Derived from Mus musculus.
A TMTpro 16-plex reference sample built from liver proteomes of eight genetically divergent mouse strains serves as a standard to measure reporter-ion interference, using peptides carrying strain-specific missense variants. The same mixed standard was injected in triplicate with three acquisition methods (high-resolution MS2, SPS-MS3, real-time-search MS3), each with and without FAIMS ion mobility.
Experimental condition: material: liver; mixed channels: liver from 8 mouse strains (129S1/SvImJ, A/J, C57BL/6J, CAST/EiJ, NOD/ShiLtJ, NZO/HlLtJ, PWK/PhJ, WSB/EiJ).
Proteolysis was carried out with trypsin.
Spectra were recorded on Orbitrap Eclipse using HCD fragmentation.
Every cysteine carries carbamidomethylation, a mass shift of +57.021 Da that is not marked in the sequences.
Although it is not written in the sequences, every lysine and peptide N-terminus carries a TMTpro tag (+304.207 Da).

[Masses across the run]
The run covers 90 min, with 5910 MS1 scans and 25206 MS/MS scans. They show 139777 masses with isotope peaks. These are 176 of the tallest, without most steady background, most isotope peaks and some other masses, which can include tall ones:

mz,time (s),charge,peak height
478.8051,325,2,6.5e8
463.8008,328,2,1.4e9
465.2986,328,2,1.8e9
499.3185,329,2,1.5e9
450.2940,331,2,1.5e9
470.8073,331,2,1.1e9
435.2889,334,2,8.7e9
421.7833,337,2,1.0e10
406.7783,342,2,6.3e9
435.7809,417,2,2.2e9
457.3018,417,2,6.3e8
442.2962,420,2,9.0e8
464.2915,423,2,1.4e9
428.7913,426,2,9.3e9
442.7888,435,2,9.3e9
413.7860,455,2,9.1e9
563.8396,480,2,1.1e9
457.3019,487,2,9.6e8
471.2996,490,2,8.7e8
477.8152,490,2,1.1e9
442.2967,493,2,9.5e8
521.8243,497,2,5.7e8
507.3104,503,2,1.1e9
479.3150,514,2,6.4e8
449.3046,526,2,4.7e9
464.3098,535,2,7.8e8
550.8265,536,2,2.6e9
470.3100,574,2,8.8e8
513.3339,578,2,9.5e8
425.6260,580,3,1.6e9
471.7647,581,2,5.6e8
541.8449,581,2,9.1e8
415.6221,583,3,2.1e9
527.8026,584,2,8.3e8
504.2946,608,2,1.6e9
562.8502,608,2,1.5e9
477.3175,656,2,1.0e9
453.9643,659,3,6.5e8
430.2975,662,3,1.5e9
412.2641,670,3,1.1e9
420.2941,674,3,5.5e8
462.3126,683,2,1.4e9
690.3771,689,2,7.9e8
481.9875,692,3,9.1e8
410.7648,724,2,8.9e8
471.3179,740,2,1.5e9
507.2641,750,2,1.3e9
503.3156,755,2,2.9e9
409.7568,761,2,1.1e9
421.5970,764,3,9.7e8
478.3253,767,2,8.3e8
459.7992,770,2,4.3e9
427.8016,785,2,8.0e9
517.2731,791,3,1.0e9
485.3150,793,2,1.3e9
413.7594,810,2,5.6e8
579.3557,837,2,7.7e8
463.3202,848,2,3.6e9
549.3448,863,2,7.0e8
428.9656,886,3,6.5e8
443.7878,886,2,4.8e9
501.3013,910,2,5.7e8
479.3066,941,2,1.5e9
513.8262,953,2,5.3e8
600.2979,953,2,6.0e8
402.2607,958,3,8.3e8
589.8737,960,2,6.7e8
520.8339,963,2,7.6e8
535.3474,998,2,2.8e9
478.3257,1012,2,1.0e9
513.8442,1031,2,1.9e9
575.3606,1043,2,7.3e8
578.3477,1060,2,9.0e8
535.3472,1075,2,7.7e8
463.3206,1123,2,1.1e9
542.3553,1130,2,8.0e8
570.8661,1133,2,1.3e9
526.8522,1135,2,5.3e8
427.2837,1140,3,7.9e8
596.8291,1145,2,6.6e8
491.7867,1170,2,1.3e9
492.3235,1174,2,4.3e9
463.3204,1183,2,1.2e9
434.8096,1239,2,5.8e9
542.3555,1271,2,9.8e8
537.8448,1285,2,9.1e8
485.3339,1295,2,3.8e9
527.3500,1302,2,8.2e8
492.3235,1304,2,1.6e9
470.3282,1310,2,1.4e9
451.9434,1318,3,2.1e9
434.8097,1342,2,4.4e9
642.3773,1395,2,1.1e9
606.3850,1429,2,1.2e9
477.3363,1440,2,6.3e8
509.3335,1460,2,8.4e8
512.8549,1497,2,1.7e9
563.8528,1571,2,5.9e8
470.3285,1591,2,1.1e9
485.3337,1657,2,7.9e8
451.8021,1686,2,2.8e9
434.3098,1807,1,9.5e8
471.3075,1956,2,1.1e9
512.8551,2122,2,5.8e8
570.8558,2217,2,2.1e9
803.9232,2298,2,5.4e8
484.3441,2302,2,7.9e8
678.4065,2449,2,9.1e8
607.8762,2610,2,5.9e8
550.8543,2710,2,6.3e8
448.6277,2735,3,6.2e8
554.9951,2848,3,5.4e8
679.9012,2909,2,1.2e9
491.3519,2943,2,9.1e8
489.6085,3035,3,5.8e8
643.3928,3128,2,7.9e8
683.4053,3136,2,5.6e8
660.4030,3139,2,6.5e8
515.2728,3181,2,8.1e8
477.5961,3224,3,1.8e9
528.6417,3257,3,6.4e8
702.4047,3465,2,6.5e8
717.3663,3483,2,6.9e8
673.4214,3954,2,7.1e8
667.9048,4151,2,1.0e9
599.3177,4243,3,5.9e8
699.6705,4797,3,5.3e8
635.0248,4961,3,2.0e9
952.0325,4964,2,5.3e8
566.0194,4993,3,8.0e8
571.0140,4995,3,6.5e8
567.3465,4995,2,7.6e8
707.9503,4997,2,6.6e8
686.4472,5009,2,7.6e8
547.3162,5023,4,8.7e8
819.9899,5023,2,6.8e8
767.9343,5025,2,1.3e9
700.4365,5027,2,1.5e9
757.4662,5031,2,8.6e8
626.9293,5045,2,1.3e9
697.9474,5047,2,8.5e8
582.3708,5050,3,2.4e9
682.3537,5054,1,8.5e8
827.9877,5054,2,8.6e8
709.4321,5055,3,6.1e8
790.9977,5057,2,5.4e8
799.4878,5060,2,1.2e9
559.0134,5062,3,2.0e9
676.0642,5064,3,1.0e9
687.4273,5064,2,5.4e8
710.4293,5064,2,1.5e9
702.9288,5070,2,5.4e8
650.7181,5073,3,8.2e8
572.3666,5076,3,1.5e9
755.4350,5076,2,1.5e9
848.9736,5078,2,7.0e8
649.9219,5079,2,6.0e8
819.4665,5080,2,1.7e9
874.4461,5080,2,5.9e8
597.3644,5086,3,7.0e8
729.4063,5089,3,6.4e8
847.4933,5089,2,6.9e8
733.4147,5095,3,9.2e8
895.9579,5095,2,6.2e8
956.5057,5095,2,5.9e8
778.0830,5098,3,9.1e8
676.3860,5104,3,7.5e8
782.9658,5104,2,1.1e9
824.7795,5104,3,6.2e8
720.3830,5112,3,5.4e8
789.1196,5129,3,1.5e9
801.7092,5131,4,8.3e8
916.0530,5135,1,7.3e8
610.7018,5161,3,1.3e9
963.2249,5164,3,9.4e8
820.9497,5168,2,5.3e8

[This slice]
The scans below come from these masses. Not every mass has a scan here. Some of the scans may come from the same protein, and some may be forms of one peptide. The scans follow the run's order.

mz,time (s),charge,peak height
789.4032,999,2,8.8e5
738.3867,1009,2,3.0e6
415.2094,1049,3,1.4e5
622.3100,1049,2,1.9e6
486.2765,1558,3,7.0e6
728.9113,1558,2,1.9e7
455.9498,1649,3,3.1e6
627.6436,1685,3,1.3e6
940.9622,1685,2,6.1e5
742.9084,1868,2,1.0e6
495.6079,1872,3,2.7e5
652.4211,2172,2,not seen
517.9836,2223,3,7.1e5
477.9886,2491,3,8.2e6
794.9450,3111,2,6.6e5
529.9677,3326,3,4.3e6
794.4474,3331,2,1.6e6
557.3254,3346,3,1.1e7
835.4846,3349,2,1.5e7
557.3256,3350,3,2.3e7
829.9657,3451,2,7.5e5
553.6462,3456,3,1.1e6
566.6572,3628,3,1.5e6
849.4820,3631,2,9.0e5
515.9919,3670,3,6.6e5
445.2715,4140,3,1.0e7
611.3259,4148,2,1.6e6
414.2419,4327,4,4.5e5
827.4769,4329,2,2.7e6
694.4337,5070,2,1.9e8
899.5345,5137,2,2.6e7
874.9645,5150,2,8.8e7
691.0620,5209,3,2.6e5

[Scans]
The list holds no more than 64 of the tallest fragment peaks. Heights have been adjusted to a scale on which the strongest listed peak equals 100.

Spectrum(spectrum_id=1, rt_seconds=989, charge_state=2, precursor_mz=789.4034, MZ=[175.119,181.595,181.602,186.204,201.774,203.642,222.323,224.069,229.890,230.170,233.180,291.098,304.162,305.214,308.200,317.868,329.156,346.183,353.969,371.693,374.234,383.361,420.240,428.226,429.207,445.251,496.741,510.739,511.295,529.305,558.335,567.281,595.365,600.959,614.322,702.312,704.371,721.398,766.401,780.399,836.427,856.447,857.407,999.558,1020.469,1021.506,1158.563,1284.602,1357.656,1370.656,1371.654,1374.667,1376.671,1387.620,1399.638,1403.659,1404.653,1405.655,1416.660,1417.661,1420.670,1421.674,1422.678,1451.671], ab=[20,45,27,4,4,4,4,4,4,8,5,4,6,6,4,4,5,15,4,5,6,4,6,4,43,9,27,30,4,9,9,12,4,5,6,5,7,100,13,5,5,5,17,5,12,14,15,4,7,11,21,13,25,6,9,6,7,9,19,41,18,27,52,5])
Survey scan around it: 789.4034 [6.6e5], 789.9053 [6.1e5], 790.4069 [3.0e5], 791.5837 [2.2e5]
Candidates: {"S(+27.99)HGQDYLVGNR": "fairly high"}
Source protein: Glutathione S-transferase A3 (Gsta3, P30115) (or a close relative)
Peak labels: 175.12 y(1), 346.18 y(3), 445.25 y(4), 558.34 y(5), 721.40 y(6), 836.43 y(7), 1021.51 y(9), 1158.56 y(10), 420.24 b(1), 614.32 b(3), 857.41 b(5), 429.21 b(5)++, 1020.47 b(6), 510.74 b(6)++, 567.28 b(7)++, 329.16 y(3)-NH3, 428.23 y(4)-NH3, 704.37 y(6)-NH3, 529.31 a(2), 780.40 precursor-H2O++, 305.21 intact tag

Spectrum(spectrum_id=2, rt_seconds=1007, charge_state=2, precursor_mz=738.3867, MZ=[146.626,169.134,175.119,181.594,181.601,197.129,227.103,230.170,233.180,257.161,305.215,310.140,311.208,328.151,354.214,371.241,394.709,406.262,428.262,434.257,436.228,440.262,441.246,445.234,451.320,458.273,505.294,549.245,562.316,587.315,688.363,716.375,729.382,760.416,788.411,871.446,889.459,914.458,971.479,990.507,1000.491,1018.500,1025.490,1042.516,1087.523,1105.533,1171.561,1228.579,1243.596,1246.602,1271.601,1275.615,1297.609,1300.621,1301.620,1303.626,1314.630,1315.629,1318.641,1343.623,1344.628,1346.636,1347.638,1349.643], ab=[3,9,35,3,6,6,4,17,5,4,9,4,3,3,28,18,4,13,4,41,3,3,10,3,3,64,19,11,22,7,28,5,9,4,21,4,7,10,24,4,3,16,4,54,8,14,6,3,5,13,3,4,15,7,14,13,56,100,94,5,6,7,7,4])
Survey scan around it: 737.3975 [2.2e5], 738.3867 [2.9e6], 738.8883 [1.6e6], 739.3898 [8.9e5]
Candidates: {"EAGPETESPVR": "high"}
Source protein: Peptidyl-prolyl cis-trans isomerase FKBP11 (Fkbp11, Q9D1M7)
Peak labels: 175.12 y(1), 371.24 y(3), 458.27 y(4), 587.32 y(5), 688.36 y(6), 914.46 y(8), 971.48 y(9), 1042.52 y(10), 434.26 b(1), 505.29 b(2), 562.32 b(3), 788.41 b(5), 889.46 b(6), 1018.50 b(7), 1105.53 b(8), 257.16 y(2)-NH3, 354.21 y(3)-NH3, 440.26 y(4)-H2O, 441.25 y(4)-NH3, 1025.49 y(10)-NH3, 871.45 b(6)-H2O, 1000.49 b(7)-H2O, 1087.52 b(8)-H2O, 406.26 a(1), 760.42 a(5), 990.51 a(7), 729.38 precursor-H2O++, 169.13 PV-CO internal, 197.13 PV internal, 227.10 PE internal, 310.14 PET-H2O internal, 328.15 PET internal, 305.22 intact tag

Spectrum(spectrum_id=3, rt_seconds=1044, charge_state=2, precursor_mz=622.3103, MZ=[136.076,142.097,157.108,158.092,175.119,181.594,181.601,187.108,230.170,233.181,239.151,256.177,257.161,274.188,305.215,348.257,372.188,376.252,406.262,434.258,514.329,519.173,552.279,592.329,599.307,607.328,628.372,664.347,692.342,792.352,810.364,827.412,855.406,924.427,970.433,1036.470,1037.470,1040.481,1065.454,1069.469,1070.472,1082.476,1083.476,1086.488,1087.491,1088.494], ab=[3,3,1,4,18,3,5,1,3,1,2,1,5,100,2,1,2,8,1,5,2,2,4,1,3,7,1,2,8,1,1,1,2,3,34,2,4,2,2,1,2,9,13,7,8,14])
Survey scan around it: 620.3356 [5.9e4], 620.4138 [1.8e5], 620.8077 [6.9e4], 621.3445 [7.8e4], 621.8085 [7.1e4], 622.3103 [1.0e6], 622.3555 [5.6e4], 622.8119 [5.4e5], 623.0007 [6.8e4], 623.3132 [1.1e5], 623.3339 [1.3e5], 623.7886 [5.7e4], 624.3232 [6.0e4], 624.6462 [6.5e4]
Candidates: {"ET(+27.99)EYDVR": "fairly high"}
Source protein: Arginase-1 (Arg1, Q61176)
Peak labels: 175.12 y(1), 274.19 y(2), 552.28 y(4), 810.36 y(6), 434.26 b(1), 692.34 b(3), 855.41 b(4), 970.43 b(5), 157.11 y(1)-H2O, 158.09 y(1)-NH3, 256.18 y(2)-H2O, 257.16 y(2)-NH3, 372.19 y(3)-NH3, 792.35 y(6)-H2O, 406.26 a(1), 664.35 a(3), 827.41 a(4), 136.08 imm. Y, 305.22 intact tag

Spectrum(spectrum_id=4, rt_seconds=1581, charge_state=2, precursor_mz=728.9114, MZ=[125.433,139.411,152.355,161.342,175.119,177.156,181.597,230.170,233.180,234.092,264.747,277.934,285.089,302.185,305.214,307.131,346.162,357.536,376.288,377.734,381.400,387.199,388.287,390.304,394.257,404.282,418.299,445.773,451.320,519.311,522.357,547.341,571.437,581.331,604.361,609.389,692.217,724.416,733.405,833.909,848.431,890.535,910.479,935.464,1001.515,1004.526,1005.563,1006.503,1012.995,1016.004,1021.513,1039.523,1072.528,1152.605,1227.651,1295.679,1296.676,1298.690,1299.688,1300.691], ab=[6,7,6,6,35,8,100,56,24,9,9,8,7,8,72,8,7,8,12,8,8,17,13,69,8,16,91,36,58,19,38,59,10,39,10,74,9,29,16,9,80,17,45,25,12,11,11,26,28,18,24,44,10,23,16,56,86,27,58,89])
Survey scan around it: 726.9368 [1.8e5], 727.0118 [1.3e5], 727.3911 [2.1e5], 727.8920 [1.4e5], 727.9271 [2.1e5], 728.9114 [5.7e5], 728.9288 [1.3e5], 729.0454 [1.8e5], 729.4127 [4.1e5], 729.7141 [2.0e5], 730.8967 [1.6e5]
Candidates: {"IEGEDSAK": "high"}
Source protein: Phosphoenolpyruvate carboxykinase, cytosolic [GTP] (Pck1, Q9Z2V4)
Peak labels: 451.32 y(1), 522.36 y(2), 609.39 y(3), 724.42 y(4), 910.48 y(6), 1039.52 y(7), 418.30 b(1), 547.34 b(2), 604.36 b(3), 733.41 b(4), 848.43 b(5), 935.46 b(6), 1006.50 b(7), 1021.51 y(7)-H2O, 390.30 a(1), 305.21 intact tag

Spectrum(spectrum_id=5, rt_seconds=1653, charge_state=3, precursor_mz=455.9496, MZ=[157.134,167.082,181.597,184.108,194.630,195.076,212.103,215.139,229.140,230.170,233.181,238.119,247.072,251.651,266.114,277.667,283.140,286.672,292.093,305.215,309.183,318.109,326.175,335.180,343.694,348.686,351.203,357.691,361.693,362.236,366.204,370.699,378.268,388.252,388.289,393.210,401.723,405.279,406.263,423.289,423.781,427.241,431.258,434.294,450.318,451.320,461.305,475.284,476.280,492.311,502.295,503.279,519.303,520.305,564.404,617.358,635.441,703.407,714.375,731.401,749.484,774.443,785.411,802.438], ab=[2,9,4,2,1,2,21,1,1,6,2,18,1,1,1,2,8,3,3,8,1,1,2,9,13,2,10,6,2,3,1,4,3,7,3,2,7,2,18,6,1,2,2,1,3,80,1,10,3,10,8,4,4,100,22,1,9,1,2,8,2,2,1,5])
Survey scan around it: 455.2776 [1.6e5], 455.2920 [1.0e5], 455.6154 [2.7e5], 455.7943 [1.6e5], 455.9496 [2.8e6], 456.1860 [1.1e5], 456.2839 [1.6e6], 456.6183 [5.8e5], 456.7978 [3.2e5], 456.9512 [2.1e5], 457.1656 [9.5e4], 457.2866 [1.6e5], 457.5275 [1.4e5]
Candidates: {"TNPNAIK": "high"}
Source protein: Phosphoenolpyruvate carboxykinase, cytosolic [GTP] (Pck1, Q9Z2V4)
Peak labels: 451.32 y(1), 564.40 y(2), 635.44 y(3), 749.48 y(4), 406.26 b(1), 520.31 b(2), 617.36 b(3), 731.40 b(4), 802.44 b(5), 434.29 y(1)-NH3, 502.30 b(2)-H2O, 503.28 b(2)-NH3, 714.38 b(4)-NH3, 785.41 b(5)-NH3, 378.27 a(1), 492.31 a(2), 703.41 a(4), 774.44 a(5), 184.11 NP-CO internal, 212.10 NP internal, 283.14 PNA internal, 305.22 intact tag

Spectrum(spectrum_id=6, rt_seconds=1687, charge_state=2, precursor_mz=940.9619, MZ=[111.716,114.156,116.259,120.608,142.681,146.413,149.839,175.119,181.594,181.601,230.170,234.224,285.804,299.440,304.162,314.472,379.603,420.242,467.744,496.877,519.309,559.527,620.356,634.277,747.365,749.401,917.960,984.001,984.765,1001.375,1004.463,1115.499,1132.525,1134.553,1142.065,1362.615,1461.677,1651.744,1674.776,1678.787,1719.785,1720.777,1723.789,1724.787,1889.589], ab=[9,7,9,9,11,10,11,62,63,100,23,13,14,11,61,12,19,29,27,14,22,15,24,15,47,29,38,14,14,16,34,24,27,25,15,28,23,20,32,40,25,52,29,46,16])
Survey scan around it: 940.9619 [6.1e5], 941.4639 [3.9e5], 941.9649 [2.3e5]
Candidates: {"S(+27.99)VTEQGAELSNEER": "fairly high"}
Source protein: 14-3-3 protein zeta/delta (Ywhaz, P63101)
Peak labels: 175.12 y(1), 304.16 y(2), 634.28 y(5), 747.37 y(6), 1004.46 y(9), 1132.53 y(10), 1362.62 y(12), 1461.68 y(13), 420.24 b(1), 519.31 b(2), 620.36 b(3), 749.40 b(4), 1134.55 b(8), 1115.50 y(10)-NH3

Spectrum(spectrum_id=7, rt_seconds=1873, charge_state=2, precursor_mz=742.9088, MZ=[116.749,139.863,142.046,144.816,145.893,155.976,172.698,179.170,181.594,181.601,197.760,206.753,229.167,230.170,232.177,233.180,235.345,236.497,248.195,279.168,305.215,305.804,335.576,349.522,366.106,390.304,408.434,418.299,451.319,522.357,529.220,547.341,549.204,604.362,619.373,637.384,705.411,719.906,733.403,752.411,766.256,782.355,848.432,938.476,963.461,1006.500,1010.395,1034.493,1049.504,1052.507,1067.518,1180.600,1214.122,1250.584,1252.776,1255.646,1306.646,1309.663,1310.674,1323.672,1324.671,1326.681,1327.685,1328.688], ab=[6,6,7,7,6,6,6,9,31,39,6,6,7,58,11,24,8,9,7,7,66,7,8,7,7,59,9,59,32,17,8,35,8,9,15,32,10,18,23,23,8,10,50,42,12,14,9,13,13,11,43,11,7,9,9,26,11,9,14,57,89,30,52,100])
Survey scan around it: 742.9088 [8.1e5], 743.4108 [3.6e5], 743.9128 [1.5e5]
Compared with scan 4, the neutral mass is about 27.99 Da heavier. Shared peaks include that scan's b(1), b(2), b(3), b(4), b(5), y(1) and y(2). Moved by the same mass: that scan's b(6) to 963.46, b(7) to 1034.49, y(3) to 637.38, y(4) to 752.41, y(6) to 938.48.
Candidates: {"IEGEDS(+27.99)AK": "fairly high"}
Source protein: Phosphoenolpyruvate carboxykinase, cytosolic [GTP] (Pck1, Q9Z2V4)
Peak labels: 451.32 y(1), 522.36 y(2), 637.38 y(3), 752.41 y(4), 938.48 y(6), 1067.52 y(7), 418.30 b(1), 547.34 b(2), 604.36 b(3), 733.40 b(4), 848.43 b(5), 963.46 b(6), 1034.49 b(7), 619.37 y(3)-H2O, 1049.50 y(7)-H2O, 390.30 a(1), 705.41 a(4), 1006.50 a(7), 305.22 intact tag

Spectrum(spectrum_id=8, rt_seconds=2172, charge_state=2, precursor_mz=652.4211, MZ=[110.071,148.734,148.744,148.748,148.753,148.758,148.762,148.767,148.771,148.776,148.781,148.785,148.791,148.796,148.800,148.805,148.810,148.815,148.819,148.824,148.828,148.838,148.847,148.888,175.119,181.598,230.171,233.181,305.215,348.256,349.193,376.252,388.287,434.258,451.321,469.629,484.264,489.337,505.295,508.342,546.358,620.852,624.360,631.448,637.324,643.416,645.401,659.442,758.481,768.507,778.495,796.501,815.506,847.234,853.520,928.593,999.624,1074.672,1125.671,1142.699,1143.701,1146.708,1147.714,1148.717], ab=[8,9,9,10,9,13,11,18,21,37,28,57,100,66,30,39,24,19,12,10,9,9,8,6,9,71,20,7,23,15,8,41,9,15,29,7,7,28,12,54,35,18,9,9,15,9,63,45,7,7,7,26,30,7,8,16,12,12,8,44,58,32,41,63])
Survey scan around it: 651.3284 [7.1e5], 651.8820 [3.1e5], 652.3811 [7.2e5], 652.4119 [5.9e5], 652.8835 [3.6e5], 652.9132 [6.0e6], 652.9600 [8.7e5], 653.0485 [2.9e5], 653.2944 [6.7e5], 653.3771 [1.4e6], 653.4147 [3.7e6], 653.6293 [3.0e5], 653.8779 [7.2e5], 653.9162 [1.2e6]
Candidates: {"ALGLHGK": "high"}
Source protein: ATP-binding cassette sub-family D member 3 (Abcd3, P55096)
Peak labels: 451.32 y(1), 508.34 y(2), 645.40 y(3), 758.48 y(4), 815.51 y(5), 928.59 y(6), 376.25 b(1), 489.34 b(2), 546.36 b(3), 659.44 b(4), 796.50 b(5), 853.52 b(6), 778.50 b(5)-H2O, 348.26 a(1), 631.45 a(4), 768.51 a(5), 643.42 precursor-H2O++, 110.07 imm. H, 305.22 intact tag

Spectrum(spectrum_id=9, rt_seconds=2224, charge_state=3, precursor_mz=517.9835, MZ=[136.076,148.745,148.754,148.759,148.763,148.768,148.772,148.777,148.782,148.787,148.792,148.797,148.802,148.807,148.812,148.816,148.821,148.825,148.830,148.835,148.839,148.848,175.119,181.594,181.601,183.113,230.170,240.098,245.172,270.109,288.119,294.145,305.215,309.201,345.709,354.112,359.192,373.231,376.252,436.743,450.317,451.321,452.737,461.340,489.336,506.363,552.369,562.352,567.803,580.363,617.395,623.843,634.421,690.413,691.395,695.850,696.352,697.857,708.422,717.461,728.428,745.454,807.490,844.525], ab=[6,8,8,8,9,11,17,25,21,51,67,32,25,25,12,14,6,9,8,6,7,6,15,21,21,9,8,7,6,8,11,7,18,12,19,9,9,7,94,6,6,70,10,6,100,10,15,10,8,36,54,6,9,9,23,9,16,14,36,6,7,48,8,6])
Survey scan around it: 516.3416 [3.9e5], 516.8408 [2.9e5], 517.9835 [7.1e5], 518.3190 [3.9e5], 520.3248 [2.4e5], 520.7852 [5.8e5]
Candidates: {"AIQQVQEK": "high"}
Source protein: Nuclear mitotic apparatus protein 1 (Numa1, E9Q7G0)
Peak labels: 451.32 y(1), 580.36 y(2), 708.42 y(3), 807.49 y(4), 376.25 b(1), 489.34 b(2), 617.40 b(3), 745.45 b(4), 844.53 b(5), 562.35 y(2)-H2O, 690.41 y(3)-H2O, 691.40 y(3)-NH3, 345.71 y(3)-H2O++, 728.43 b(4)-NH3, 461.34 a(2), 717.46 a(4), 305.22 intact tag

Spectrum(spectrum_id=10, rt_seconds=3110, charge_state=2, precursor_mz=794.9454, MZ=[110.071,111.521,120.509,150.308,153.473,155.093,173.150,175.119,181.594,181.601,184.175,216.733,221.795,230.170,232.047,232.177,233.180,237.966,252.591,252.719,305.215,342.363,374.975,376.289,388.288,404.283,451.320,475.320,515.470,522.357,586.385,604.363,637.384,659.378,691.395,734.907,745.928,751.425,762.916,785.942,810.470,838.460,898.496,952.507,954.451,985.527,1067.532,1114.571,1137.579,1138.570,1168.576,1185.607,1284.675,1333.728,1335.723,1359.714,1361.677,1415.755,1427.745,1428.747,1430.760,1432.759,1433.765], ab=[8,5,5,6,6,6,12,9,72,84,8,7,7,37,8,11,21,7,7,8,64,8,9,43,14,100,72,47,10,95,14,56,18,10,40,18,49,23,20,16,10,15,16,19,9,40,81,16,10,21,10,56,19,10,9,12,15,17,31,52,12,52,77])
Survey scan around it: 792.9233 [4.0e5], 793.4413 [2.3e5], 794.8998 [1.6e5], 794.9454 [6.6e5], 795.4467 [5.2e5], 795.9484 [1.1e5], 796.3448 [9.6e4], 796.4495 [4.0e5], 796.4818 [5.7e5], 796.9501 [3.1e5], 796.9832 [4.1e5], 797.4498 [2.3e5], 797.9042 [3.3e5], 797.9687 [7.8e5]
Candidates: {"VAESFNDAK": "high"}
Source protein: Phenylalanine-4-hydroxylase (Pah, P16331)
Peak labels: 451.32 y(1), 522.36 y(2), 637.38 y(3), 751.43 y(4), 898.50 y(5), 985.53 y(6), 1114.57 y(7), 1185.61 y(8), 404.28 b(1), 475.32 b(2), 604.36 b(3), 691.40 b(4), 838.46 b(5), 952.51 b(6), 1067.53 b(7), 1138.57 b(8), 1168.58 y(8)-NH3, 376.29 a(1), 810.47 a(5), 785.94 precursor-H2O++, 305.22 intact tag

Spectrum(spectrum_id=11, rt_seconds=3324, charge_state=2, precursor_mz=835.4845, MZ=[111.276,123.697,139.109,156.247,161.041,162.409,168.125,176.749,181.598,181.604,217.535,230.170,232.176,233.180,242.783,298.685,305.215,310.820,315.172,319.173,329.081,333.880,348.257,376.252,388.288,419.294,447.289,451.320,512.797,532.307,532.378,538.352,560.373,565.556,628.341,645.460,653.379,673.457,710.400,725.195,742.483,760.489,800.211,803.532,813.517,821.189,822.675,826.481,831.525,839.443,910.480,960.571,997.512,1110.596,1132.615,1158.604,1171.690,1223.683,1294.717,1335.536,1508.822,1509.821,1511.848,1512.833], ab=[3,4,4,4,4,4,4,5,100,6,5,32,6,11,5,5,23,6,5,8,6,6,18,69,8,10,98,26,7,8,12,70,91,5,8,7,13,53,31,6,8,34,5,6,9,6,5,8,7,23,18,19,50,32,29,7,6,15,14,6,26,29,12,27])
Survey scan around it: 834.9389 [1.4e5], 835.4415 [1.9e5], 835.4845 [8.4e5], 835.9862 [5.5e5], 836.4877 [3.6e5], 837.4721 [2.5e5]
Candidates: {"AAIISAEGDSK": "high"}
Source protein: Prohibitin 1 (Phb1, P67778)
Peak labels: 451.32 y(1), 538.35 y(2), 653.38 y(3), 710.40 y(4), 839.44 y(5), 910.48 y(6), 997.51 y(7), 1110.60 y(8), 1223.68 y(9), 1294.72 y(10), 376.25 b(1), 447.29 b(2), 560.37 b(3), 673.46 b(4), 760.49 b(5), 831.53 b(6), 960.57 b(7), 1132.62 b(9), 742.48 b(5)-H2O, 813.52 b(6)-H2O, 348.26 a(1), 419.29 a(2), 532.38 a(3), 645.46 a(4), 803.53 a(6), 826.48 precursor-H2O++, 305.22 intact tag

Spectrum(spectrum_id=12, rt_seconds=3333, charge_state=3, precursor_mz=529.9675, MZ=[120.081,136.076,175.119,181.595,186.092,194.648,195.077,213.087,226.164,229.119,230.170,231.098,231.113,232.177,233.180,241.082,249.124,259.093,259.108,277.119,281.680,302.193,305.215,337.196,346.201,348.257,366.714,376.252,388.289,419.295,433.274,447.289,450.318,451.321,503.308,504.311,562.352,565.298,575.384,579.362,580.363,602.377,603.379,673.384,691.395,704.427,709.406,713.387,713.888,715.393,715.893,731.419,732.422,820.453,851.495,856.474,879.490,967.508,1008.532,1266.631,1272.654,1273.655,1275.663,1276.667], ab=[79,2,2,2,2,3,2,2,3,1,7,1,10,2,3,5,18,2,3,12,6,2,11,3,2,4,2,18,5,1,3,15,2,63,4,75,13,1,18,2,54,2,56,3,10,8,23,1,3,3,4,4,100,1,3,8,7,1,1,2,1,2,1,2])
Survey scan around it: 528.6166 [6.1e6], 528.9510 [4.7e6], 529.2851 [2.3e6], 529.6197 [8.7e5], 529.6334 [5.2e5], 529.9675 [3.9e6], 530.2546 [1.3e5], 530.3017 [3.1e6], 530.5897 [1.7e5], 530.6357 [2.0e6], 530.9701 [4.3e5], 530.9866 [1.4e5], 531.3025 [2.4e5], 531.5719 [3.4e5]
Candidates: {"AAGVEFEEK": "high"}
Source protein: Glutathione S-transferase A3 (Gsta3, P30115) (or a close relative)
Peak labels: 451.32 y(1), 226.16 y(1)++, 580.36 y(2), 709.41 y(3), 856.47 y(4), 376.25 b(1), 447.29 b(2), 504.31 b(3), 603.38 b(4), 732.42 b(5), 879.49 b(6), 1008.53 b(7), 562.35 y(2)-H2O, 281.68 y(2)-H2O++, 691.40 y(3)-H2O, 346.20 y(3)-H2O++, 967.51 y(5)-H2O, 348.26 a(1), 419.30 a(2), 575.38 a(4), 704.43 a(5), 851.50 a(6), 229.12 VE internal, 231.10 EE-CO internal, 241.08 EE-H2O internal, 249.12 EF-CO internal, 259.09 EE internal, 259.11 EF-H2O internal, 277.12 EF internal, 120.08 imm. F, 305.22 intact tag

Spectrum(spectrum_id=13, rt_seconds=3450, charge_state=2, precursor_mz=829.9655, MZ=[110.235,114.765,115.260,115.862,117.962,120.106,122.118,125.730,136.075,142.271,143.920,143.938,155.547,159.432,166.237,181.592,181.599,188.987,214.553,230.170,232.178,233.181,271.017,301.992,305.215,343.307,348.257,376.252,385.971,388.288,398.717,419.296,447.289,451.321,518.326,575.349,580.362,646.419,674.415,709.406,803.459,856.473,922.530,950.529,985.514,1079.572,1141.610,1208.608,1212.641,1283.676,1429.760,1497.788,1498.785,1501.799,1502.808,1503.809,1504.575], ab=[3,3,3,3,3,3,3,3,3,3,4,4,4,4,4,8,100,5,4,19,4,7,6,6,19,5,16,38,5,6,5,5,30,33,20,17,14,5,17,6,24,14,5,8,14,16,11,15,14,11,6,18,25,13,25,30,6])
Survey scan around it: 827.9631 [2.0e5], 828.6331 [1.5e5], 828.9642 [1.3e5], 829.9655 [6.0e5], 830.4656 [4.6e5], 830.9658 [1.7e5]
Relative to scan 12, the neutral mass is about 71.04 Da heavier. The peaks in common include that scan's b(1), b(2), y(1), y(2), y(3) and y(4). Shifted by that mass: scan 12's b(3) to 575.35 (b(4) here), b(4) to 674.42 (b(5) here), b(5) to 803.46 (b(6) here), b(6) to 950.53 (b(7) here), b(7) to 1079.57 (b(8) here).
Candidates: {"AAAGVEFEEK": "high"}
Source protein: Glutathione S-transferase A3 (Gsta3, P30115) (or a close relative)
Peak labels: 451.32 y(1), 580.36 y(2), 709.41 y(3), 856.47 y(4), 985.51 y(5), 1141.61 y(7), 1212.64 y(8), 1283.68 y(9), 376.25 b(1), 447.29 b(2), 518.33 b(3), 575.35 b(4), 674.42 b(5), 803.46 b(6), 950.53 b(7), 1079.57 b(8), 1208.61 b(9), 348.26 a(1), 419.30 a(2), 646.42 a(5), 922.53 a(7), 305.22 intact tag

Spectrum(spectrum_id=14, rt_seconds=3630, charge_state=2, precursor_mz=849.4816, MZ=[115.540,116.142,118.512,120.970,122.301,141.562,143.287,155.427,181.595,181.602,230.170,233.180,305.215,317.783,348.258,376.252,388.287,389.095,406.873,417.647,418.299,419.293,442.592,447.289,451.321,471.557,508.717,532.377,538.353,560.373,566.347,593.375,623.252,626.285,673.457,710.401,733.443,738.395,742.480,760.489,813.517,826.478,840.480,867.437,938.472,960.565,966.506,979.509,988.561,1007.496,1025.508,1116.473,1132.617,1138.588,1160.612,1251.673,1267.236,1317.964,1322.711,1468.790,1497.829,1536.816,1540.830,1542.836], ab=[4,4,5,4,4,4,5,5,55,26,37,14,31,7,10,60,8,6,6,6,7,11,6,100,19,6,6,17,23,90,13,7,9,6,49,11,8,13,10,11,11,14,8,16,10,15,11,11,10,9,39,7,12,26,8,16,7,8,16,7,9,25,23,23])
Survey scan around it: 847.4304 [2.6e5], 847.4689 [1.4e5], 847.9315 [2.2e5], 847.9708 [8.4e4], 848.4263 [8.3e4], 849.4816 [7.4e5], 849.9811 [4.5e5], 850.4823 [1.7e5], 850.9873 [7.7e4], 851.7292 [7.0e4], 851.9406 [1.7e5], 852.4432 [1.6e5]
Compared with scan 11, the neutral mass is about 27.99 Da heavier. Recurring here: that scan's b(1), b(2), b(3), b(4), b(5), b(7), b(9) and y(1). Moved by the same mass: scan 11's y(2) to 566.35, y(4) to 738.40, y(5) to 867.44, y(6) to 938.47, y(7) to 1025.51.
Candidates: {"AAIISAEGDS(+27.99)K": "fairly high"}
Source protein: Prohibitin 1 (Phb1, P67778)
Peak labels: 451.32 y(1), 566.35 y(2), 738.40 y(4), 867.44 y(5), 938.47 y(6), 1025.51 y(7), 1138.59 y(8), 1251.67 y(9), 1322.71 y(10), 376.25 b(1), 447.29 b(2), 560.37 b(3), 673.46 b(4), 760.49 b(5), 960.57 b(7), 1132.62 b(9), 1007.50 y(7)-H2O, 742.48 b(5)-H2O, 813.52 b(6)-H2O, 348.26 a(1), 419.29 a(2), 532.38 a(3), 840.48 precursor-H2O++, 305.22 intact tag

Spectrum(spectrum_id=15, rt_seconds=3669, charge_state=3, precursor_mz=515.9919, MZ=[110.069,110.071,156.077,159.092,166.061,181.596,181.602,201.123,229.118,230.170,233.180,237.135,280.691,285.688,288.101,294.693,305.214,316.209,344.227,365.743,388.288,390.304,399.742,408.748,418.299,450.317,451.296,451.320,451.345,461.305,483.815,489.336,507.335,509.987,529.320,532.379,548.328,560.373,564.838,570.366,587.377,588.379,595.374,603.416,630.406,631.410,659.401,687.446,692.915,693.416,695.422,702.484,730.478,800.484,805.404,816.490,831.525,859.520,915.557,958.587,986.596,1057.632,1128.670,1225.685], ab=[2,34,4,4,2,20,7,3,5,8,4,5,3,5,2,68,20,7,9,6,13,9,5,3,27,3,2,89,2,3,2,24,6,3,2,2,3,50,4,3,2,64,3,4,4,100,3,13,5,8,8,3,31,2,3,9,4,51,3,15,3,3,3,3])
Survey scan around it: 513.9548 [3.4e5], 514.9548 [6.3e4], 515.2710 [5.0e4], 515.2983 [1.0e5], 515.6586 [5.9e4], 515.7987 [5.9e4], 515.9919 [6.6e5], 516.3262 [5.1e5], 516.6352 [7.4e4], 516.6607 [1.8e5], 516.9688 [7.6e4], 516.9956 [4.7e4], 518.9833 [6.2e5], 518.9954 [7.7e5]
Candidates: {"IAAAVEVHK": "high"}
Source protein: Fumarate hydratase, mitochondrial (Fh, P97807)
Peak labels: 451.32 y(1), 588.38 y(2), 294.69 y(2)++, 687.45 y(3), 344.23 y(3)++, 816.49 y(4), 408.75 y(4)++, 915.56 y(5), 986.60 y(6), 1057.63 y(7), 529.32 y(7)++, 1128.67 y(8), 564.84 y(8)++, 418.30 b(1), 489.34 b(2), 560.37 b(3), 631.41 b(4), 730.48 b(5), 859.52 b(6), 958.59 b(7), 548.33 b(8)++, 570.37 y(2)-H2O, 399.74 y(4)-H2O++, 390.30 a(1), 532.38 a(3), 603.42 a(4), 702.48 a(5), 831.53 a(6), 509.99 precursor-H2O+++, 201.12 VE-CO internal, 229.12 VE internal, 237.14 VH internal, 110.07 imm. H, 305.21 intact tag

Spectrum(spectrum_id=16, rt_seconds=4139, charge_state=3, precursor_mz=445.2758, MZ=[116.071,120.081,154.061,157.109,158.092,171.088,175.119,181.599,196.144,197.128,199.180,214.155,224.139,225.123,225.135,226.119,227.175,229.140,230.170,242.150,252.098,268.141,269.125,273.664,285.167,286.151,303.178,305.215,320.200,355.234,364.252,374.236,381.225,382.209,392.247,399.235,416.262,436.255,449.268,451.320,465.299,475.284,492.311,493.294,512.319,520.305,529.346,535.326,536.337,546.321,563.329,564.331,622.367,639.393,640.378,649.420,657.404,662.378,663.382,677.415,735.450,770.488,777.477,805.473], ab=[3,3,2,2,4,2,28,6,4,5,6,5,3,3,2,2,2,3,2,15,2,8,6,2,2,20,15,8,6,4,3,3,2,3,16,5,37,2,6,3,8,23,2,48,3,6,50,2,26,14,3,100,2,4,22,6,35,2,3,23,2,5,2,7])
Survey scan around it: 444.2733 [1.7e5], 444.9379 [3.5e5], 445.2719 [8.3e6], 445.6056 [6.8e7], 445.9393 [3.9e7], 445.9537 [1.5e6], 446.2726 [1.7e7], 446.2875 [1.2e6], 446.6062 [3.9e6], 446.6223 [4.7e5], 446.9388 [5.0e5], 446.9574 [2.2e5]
Candidates: {"STALQLIQR": "high"}
Source protein: Bile salt export pump (Abcb11, Q9QY30)
Peak labels: 175.12 y(1), 303.18 y(2), 416.26 y(3), 529.35 y(4), 657.40 y(5), 770.49 y(6), 392.25 b(1), 493.29 b(2), 564.33 b(3), 677.42 b(4), 805.47 b(5), 157.11 y(1)-H2O, 158.09 y(1)-NH3, 285.17 y(2)-H2O, 286.15 y(2)-NH3, 399.24 y(3)-NH3, 512.32 y(4)-NH3, 640.38 y(5)-NH3, 475.28 b(2)-H2O, 546.32 b(3)-H2O, 364.25 a(1), 465.30 a(2), 536.34 a(3), 649.42 a(4), 777.48 a(5), 199.18 LI-CO internal, 214.16 LQ-CO internal, 227.18 LI internal, 242.15 LQ internal, 355.23 LQL internal, 305.22 intact tag

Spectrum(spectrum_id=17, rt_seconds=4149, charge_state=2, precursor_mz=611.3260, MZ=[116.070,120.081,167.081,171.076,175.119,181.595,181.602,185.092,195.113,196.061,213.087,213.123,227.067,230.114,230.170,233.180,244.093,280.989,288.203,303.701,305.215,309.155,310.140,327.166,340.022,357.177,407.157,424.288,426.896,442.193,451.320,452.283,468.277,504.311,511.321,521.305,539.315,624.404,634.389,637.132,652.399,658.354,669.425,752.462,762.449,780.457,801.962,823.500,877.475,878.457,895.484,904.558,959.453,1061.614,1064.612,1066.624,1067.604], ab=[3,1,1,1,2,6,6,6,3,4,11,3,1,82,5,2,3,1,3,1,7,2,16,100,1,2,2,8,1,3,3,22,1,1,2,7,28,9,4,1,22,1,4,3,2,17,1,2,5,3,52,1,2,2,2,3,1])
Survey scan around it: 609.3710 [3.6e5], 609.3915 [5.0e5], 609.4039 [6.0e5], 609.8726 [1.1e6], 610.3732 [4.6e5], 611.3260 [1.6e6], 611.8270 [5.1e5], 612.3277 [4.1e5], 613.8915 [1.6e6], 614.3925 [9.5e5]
Candidates: {"FSLQDPPN": "high"}
Source protein: UDP-glucose 6-dehydrogenase (Ugdh, O70475)
Peak labels: 230.11 y(2), 327.17 y(3), 442.19 y(4), 452.28 b(1), 539.32 b(2), 652.40 b(3), 780.46 b(4), 895.48 b(5), 213.09 y(2)-NH3, 309.16 y(3)-H2O, 310.14 y(3)-NH3, 521.31 b(2)-H2O, 634.39 b(3)-H2O, 762.45 b(4)-H2O, 877.48 b(5)-H2O, 878.46 b(5)-NH3, 424.29 a(1), 511.32 a(2), 624.40 a(3), 752.46 a(4), 195.11 PP internal, 244.09 QD internal, 357.18 LQD internal, 120.08 imm. F, 305.22 intact tag

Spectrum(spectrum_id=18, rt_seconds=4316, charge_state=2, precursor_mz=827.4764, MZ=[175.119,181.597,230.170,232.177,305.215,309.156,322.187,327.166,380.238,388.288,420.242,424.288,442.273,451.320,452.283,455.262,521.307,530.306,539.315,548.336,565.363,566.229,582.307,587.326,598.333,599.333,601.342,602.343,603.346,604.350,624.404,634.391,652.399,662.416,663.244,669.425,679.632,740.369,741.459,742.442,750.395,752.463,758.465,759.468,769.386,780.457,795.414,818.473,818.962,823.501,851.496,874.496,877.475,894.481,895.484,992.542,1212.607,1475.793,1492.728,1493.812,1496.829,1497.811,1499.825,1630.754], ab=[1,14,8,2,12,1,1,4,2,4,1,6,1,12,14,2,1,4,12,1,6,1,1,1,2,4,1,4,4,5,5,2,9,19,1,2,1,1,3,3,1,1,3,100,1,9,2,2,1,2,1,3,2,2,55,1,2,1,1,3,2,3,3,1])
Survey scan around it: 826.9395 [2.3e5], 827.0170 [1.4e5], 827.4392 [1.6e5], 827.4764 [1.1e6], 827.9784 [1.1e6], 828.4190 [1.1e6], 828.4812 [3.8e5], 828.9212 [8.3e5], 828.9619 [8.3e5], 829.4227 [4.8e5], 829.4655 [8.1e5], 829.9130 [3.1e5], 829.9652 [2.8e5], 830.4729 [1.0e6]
Compared with scan 17, this peptide measures about 432.30 Da heavier. Shared peaks include that scan's b(1), b(2), b(3), b(4) and b(5). Moved by the same mass: that scan's y(2) to 662.42 (y(3) here), y(3) to 759.47 (y(4) here), y(4) to 874.50 (y(5) here).
Candidates: {"FSLQDPPNK": "high"}
Source protein: UDP-glucose 6-dehydrogenase (Ugdh, O70475)
Peak labels: 451.32 y(1), 565.36 y(2), 662.42 y(3), 759.47 y(4), 380.24 y(4)++, 874.50 y(5), 452.28 b(1), 539.32 b(2), 652.40 b(3), 780.46 b(4), 895.48 b(5), 992.54 b(6), 548.34 y(2)-NH3, 741.46 y(4)-H2O, 742.44 y(4)-NH3, 521.31 b(2)-H2O, 634.39 b(3)-H2O, 877.48 b(5)-H2O, 424.29 a(1), 624.40 a(3), 752.46 a(4), 818.47 precursor-H2O++, 818.96 precursor-NH3++, 309.16 PPN internal, 305.22 intact tag

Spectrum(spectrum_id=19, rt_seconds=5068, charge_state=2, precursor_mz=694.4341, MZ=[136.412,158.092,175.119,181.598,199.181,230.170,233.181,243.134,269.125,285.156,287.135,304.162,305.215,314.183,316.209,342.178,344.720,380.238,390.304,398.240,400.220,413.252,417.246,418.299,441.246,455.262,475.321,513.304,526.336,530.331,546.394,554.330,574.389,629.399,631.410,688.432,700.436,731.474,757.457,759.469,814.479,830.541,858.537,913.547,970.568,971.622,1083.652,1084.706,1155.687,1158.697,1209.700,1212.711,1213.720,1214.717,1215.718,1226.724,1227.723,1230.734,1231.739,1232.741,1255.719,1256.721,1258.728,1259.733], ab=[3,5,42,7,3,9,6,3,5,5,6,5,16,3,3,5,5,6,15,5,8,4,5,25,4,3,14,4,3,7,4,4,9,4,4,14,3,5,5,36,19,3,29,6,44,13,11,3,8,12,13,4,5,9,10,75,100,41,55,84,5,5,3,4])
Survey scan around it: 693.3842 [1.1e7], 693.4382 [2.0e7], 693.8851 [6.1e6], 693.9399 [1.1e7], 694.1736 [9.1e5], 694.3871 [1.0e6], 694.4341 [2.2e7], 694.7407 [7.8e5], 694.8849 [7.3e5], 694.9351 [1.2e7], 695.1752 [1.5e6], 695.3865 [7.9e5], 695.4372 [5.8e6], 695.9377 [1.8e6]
Candidates: {"LGVGGAVLLER": "high"}
Source protein: Sarcosine dehydrogenase, mitochondrial (Sardh, Q99LB7)
Peak labels: 175.12 y(1), 304.16 y(2), 417.25 y(3), 530.33 y(4), 629.40 y(5), 700.44 y(6), 757.46 y(7), 814.48 y(8), 913.55 y(9), 970.57 y(10), 418.30 b(1), 475.32 b(2), 574.39 b(3), 631.41 b(4), 688.43 b(5), 759.47 b(6), 858.54 b(7), 971.62 b(8), 1084.71 b(9), 158.09 y(1)-NH3, 287.14 y(2)-NH3, 400.22 y(3)-NH3, 513.30 y(4)-NH3, 390.30 a(1), 546.39 a(3), 731.47 a(6), 830.54 a(7), 285.16 VGGA internal, 305.22 intact tag

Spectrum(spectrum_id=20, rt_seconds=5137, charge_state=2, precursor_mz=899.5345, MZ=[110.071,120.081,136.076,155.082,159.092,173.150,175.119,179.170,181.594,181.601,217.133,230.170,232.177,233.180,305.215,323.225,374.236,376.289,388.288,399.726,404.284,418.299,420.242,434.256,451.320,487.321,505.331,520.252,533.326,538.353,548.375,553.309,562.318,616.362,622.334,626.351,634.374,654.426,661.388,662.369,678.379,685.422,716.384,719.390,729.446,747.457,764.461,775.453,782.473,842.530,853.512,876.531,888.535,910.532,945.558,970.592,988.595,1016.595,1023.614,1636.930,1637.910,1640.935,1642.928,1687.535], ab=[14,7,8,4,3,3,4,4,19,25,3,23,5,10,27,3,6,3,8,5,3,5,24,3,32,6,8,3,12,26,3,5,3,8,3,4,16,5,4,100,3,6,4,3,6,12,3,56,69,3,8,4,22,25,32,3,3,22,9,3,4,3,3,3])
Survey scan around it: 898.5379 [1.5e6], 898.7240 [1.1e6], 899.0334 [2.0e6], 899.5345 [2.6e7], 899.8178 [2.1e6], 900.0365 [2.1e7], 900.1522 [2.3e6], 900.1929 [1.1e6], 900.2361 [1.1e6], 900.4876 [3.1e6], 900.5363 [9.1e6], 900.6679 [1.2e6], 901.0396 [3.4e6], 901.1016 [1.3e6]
Candidates: {"S(+27.99)LEIIGAPFSK": "fairly high"}
Source protein: Arginase-1 (Arg1, Q61176)
Peak labels: 451.32 y(1), 538.35 y(2), 685.42 y(3), 782.47 y(4), 853.51 y(5), 910.53 y(6), 1023.61 y(7), 420.24 b(1), 533.33 b(2), 662.37 b(3), 775.45 b(4), 888.54 b(5), 945.56 b(6), 1016.60 b(7), 764.46 y(4)-H2O, 505.33 a(2), 634.37 a(3), 747.46 a(4), 988.60 a(7), 120.08 imm. F, 305.22 intact tag

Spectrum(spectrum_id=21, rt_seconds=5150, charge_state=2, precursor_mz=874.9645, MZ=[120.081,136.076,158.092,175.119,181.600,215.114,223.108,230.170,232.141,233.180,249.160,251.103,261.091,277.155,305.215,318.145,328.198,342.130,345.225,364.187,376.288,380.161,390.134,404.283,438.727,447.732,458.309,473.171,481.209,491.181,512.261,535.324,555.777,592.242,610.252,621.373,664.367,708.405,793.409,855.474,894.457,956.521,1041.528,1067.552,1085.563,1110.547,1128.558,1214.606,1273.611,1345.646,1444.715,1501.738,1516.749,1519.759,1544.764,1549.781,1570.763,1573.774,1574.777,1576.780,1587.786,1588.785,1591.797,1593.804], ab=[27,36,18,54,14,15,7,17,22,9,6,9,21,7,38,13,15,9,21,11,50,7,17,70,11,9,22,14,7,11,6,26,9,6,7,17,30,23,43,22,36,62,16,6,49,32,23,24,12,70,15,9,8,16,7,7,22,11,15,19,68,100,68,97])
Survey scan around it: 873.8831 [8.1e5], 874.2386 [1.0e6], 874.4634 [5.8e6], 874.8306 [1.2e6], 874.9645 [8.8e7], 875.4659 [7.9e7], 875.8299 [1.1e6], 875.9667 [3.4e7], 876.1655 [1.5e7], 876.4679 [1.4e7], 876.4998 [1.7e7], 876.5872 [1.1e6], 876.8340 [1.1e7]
Candidates: {"VMEETFSYLLGR": "high"}
Source protein: Arginase-1 (Arg1, Q61176)
Peak labels: 175.12 y(1), 232.14 y(2), 345.23 y(3), 458.31 y(4), 621.37 y(5), 708.41 y(6), 855.47 y(7), 956.52 y(8), 1085.56 y(9), 1214.61 y(10), 1345.65 y(11), 404.28 b(1), 535.32 b(2), 664.37 b(3), 793.41 b(4), 894.46 b(5), 1041.53 b(6), 1128.56 b(7), 158.09 y(1)-NH3, 215.11 y(2)-NH3, 328.20 y(3)-NH3, 1067.55 y(9)-H2O, 1110.55 b(7)-H2O, 1273.61 b(8)-H2O, 376.29 a(1), 223.11 SY-CO internal, 249.16 YL-CO internal, 251.10 SY internal, 261.09 ME internal, 277.16 YL internal, 364.19 SYL internal, 390.13 MEE internal, 491.18 MEET internal, 120.08 imm. F, 136.08 imm. Y, 305.22 intact tag

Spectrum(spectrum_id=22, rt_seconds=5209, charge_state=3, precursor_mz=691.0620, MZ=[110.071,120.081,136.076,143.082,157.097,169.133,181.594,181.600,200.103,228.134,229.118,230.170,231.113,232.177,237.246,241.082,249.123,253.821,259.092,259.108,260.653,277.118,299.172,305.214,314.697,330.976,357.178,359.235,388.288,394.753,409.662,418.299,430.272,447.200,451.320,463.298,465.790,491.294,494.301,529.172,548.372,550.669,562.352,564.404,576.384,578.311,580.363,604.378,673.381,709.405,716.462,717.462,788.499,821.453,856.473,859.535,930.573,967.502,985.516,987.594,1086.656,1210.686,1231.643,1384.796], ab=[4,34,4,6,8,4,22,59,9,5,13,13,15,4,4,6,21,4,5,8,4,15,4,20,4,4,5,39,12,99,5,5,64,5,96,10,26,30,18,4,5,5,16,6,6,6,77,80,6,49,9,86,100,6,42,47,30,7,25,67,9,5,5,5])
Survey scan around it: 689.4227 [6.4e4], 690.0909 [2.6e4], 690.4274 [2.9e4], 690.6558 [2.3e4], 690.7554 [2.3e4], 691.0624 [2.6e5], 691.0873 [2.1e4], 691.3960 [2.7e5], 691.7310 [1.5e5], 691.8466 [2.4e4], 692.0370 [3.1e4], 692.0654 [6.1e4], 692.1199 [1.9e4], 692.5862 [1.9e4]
Relative to scan 13, this peptide measures about 412.25 Da heavier. Shared peaks include scan 13's y(1), y(2), y(3), y(4) and y(5). Shifted by that mass: scan 13's b(1) to 788.50 (b(4) here), b(2) to 859.54 (b(5) here), b(3) to 930.57 (b(6) here), b(4) to 987.59 (b(7) here), b(5) to 1086.66 (b(8) here).
Candidates: {"WLLAAAGVEFEEK": "high"}
Source protein: Glutathione S-transferase A3 (Gsta3, P30115) (or a close relative)
Peak labels: 451.32 y(1), 580.36 y(2), 709.41 y(3), 856.47 y(4), 985.52 y(5), 491.29 b(1), 604.38 b(2), 717.46 b(3), 788.50 b(4), 859.54 b(5), 930.57 b(6), 987.59 b(7), 1086.66 b(8), 562.35 y(2)-H2O, 967.50 y(5)-H2O, 463.30 a(1), 576.38 a(2), 143.08 AA internal, 157.10 GV internal, 200.10 AAG internal, 228.13 AGV internal, 229.12 VE internal, 241.08 EE-H2O internal, 249.12 EF-CO internal, 259.09 EE internal, 259.11 EF-H2O internal, 277.12 EF internal, 299.17 AAGV internal, 357.18 AGVE internal, 120.08 imm. F, 305.21 intact tag

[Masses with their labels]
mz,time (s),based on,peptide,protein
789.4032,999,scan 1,S(+27.99)HGQDYLVGNR,Gsta3 (or a close relative)
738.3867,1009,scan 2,EAGPETESPVR,Fkbp11
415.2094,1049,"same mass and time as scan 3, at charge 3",ET(+27.99)EYDVR,Arg1
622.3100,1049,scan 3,ET(+27.99)EYDVR,Arg1
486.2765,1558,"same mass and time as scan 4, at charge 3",IEGEDSAK,Pck1
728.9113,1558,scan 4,IEGEDSAK,Pck1
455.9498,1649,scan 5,TNPNAIK,Pck1
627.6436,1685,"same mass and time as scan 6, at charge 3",S(+27.99)VTEQGAELSNEER,Ywhaz
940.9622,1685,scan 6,S(+27.99)VTEQGAELSNEER,Ywhaz
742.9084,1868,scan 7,IEGEDS(+27.99)AK,Pck1
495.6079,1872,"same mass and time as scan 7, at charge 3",IEGEDS(+27.99)AK,Pck1
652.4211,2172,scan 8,ALGLHGK,Abcd3
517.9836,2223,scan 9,AIQQVQEK,Numa1
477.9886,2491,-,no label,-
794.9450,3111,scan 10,VAESFNDAK,Pah
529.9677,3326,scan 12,AAGVEFEEK,Gsta3 (or a close relative)
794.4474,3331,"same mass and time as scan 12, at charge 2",AAGVEFEEK,Gsta3 (or a close relative)
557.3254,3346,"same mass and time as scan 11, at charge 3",AAIISAEGDSK,Phb1
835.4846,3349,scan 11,AAIISAEGDSK,Phb1
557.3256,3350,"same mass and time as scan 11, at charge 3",AAIISAEGDSK,Phb1
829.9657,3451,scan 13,AAAGVEFEEK,Gsta3 (or a close relative)
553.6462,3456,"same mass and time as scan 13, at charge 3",AAAGVEFEEK,Gsta3 (or a close relative)
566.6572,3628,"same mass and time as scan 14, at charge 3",AAIISAEGDS(+27.99)K,Phb1
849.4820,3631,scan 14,AAIISAEGDS(+27.99)K,Phb1
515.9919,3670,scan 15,IAAAVEVHK,Fh
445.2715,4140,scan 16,STALQLIQR,Abcb11
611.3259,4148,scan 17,FSLQDPPN,Ugdh
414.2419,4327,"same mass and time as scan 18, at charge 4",FSLQDPPNK,Ugdh
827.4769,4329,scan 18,FSLQDPPNK,Ugdh
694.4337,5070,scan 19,LGVGGAVLLER,Sardh
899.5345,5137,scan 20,S(+27.99)LEIIGAPFSK,Arg1
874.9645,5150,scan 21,VMEETFSYLLGR,Arg1
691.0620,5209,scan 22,WLLAAAGVEFEEK,Gsta3 (or a close relative)

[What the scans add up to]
- Scans 1, 12, 13 and 22: 4 peptides of Glutathione S-transferase A3 (Gsta3, P30115). These scans cover residues 21-33 and 142-152 of its 221 residues. Each could also come from a close relative.
- Scans 3, 20 and 21: 3 peptides of Arginase-1 (Arg1, Q61176). These scans cover residues 7-17, 42-48 and 211-222 of its 323 residues.
- Scans 4, 5 and 7: 2 peptides of Phosphoenolpyruvate carboxykinase, cytosolic [GTP] (Pck1, Q9Z2V4). These scans cover residues 343-349 and 544-551 of its 622 residues.
- Scans 17 and 18: 2 peptides of UDP-glucose 6-dehydrogenase (Ugdh, O70475). These scans cover residues 481-489 of its 493 residues.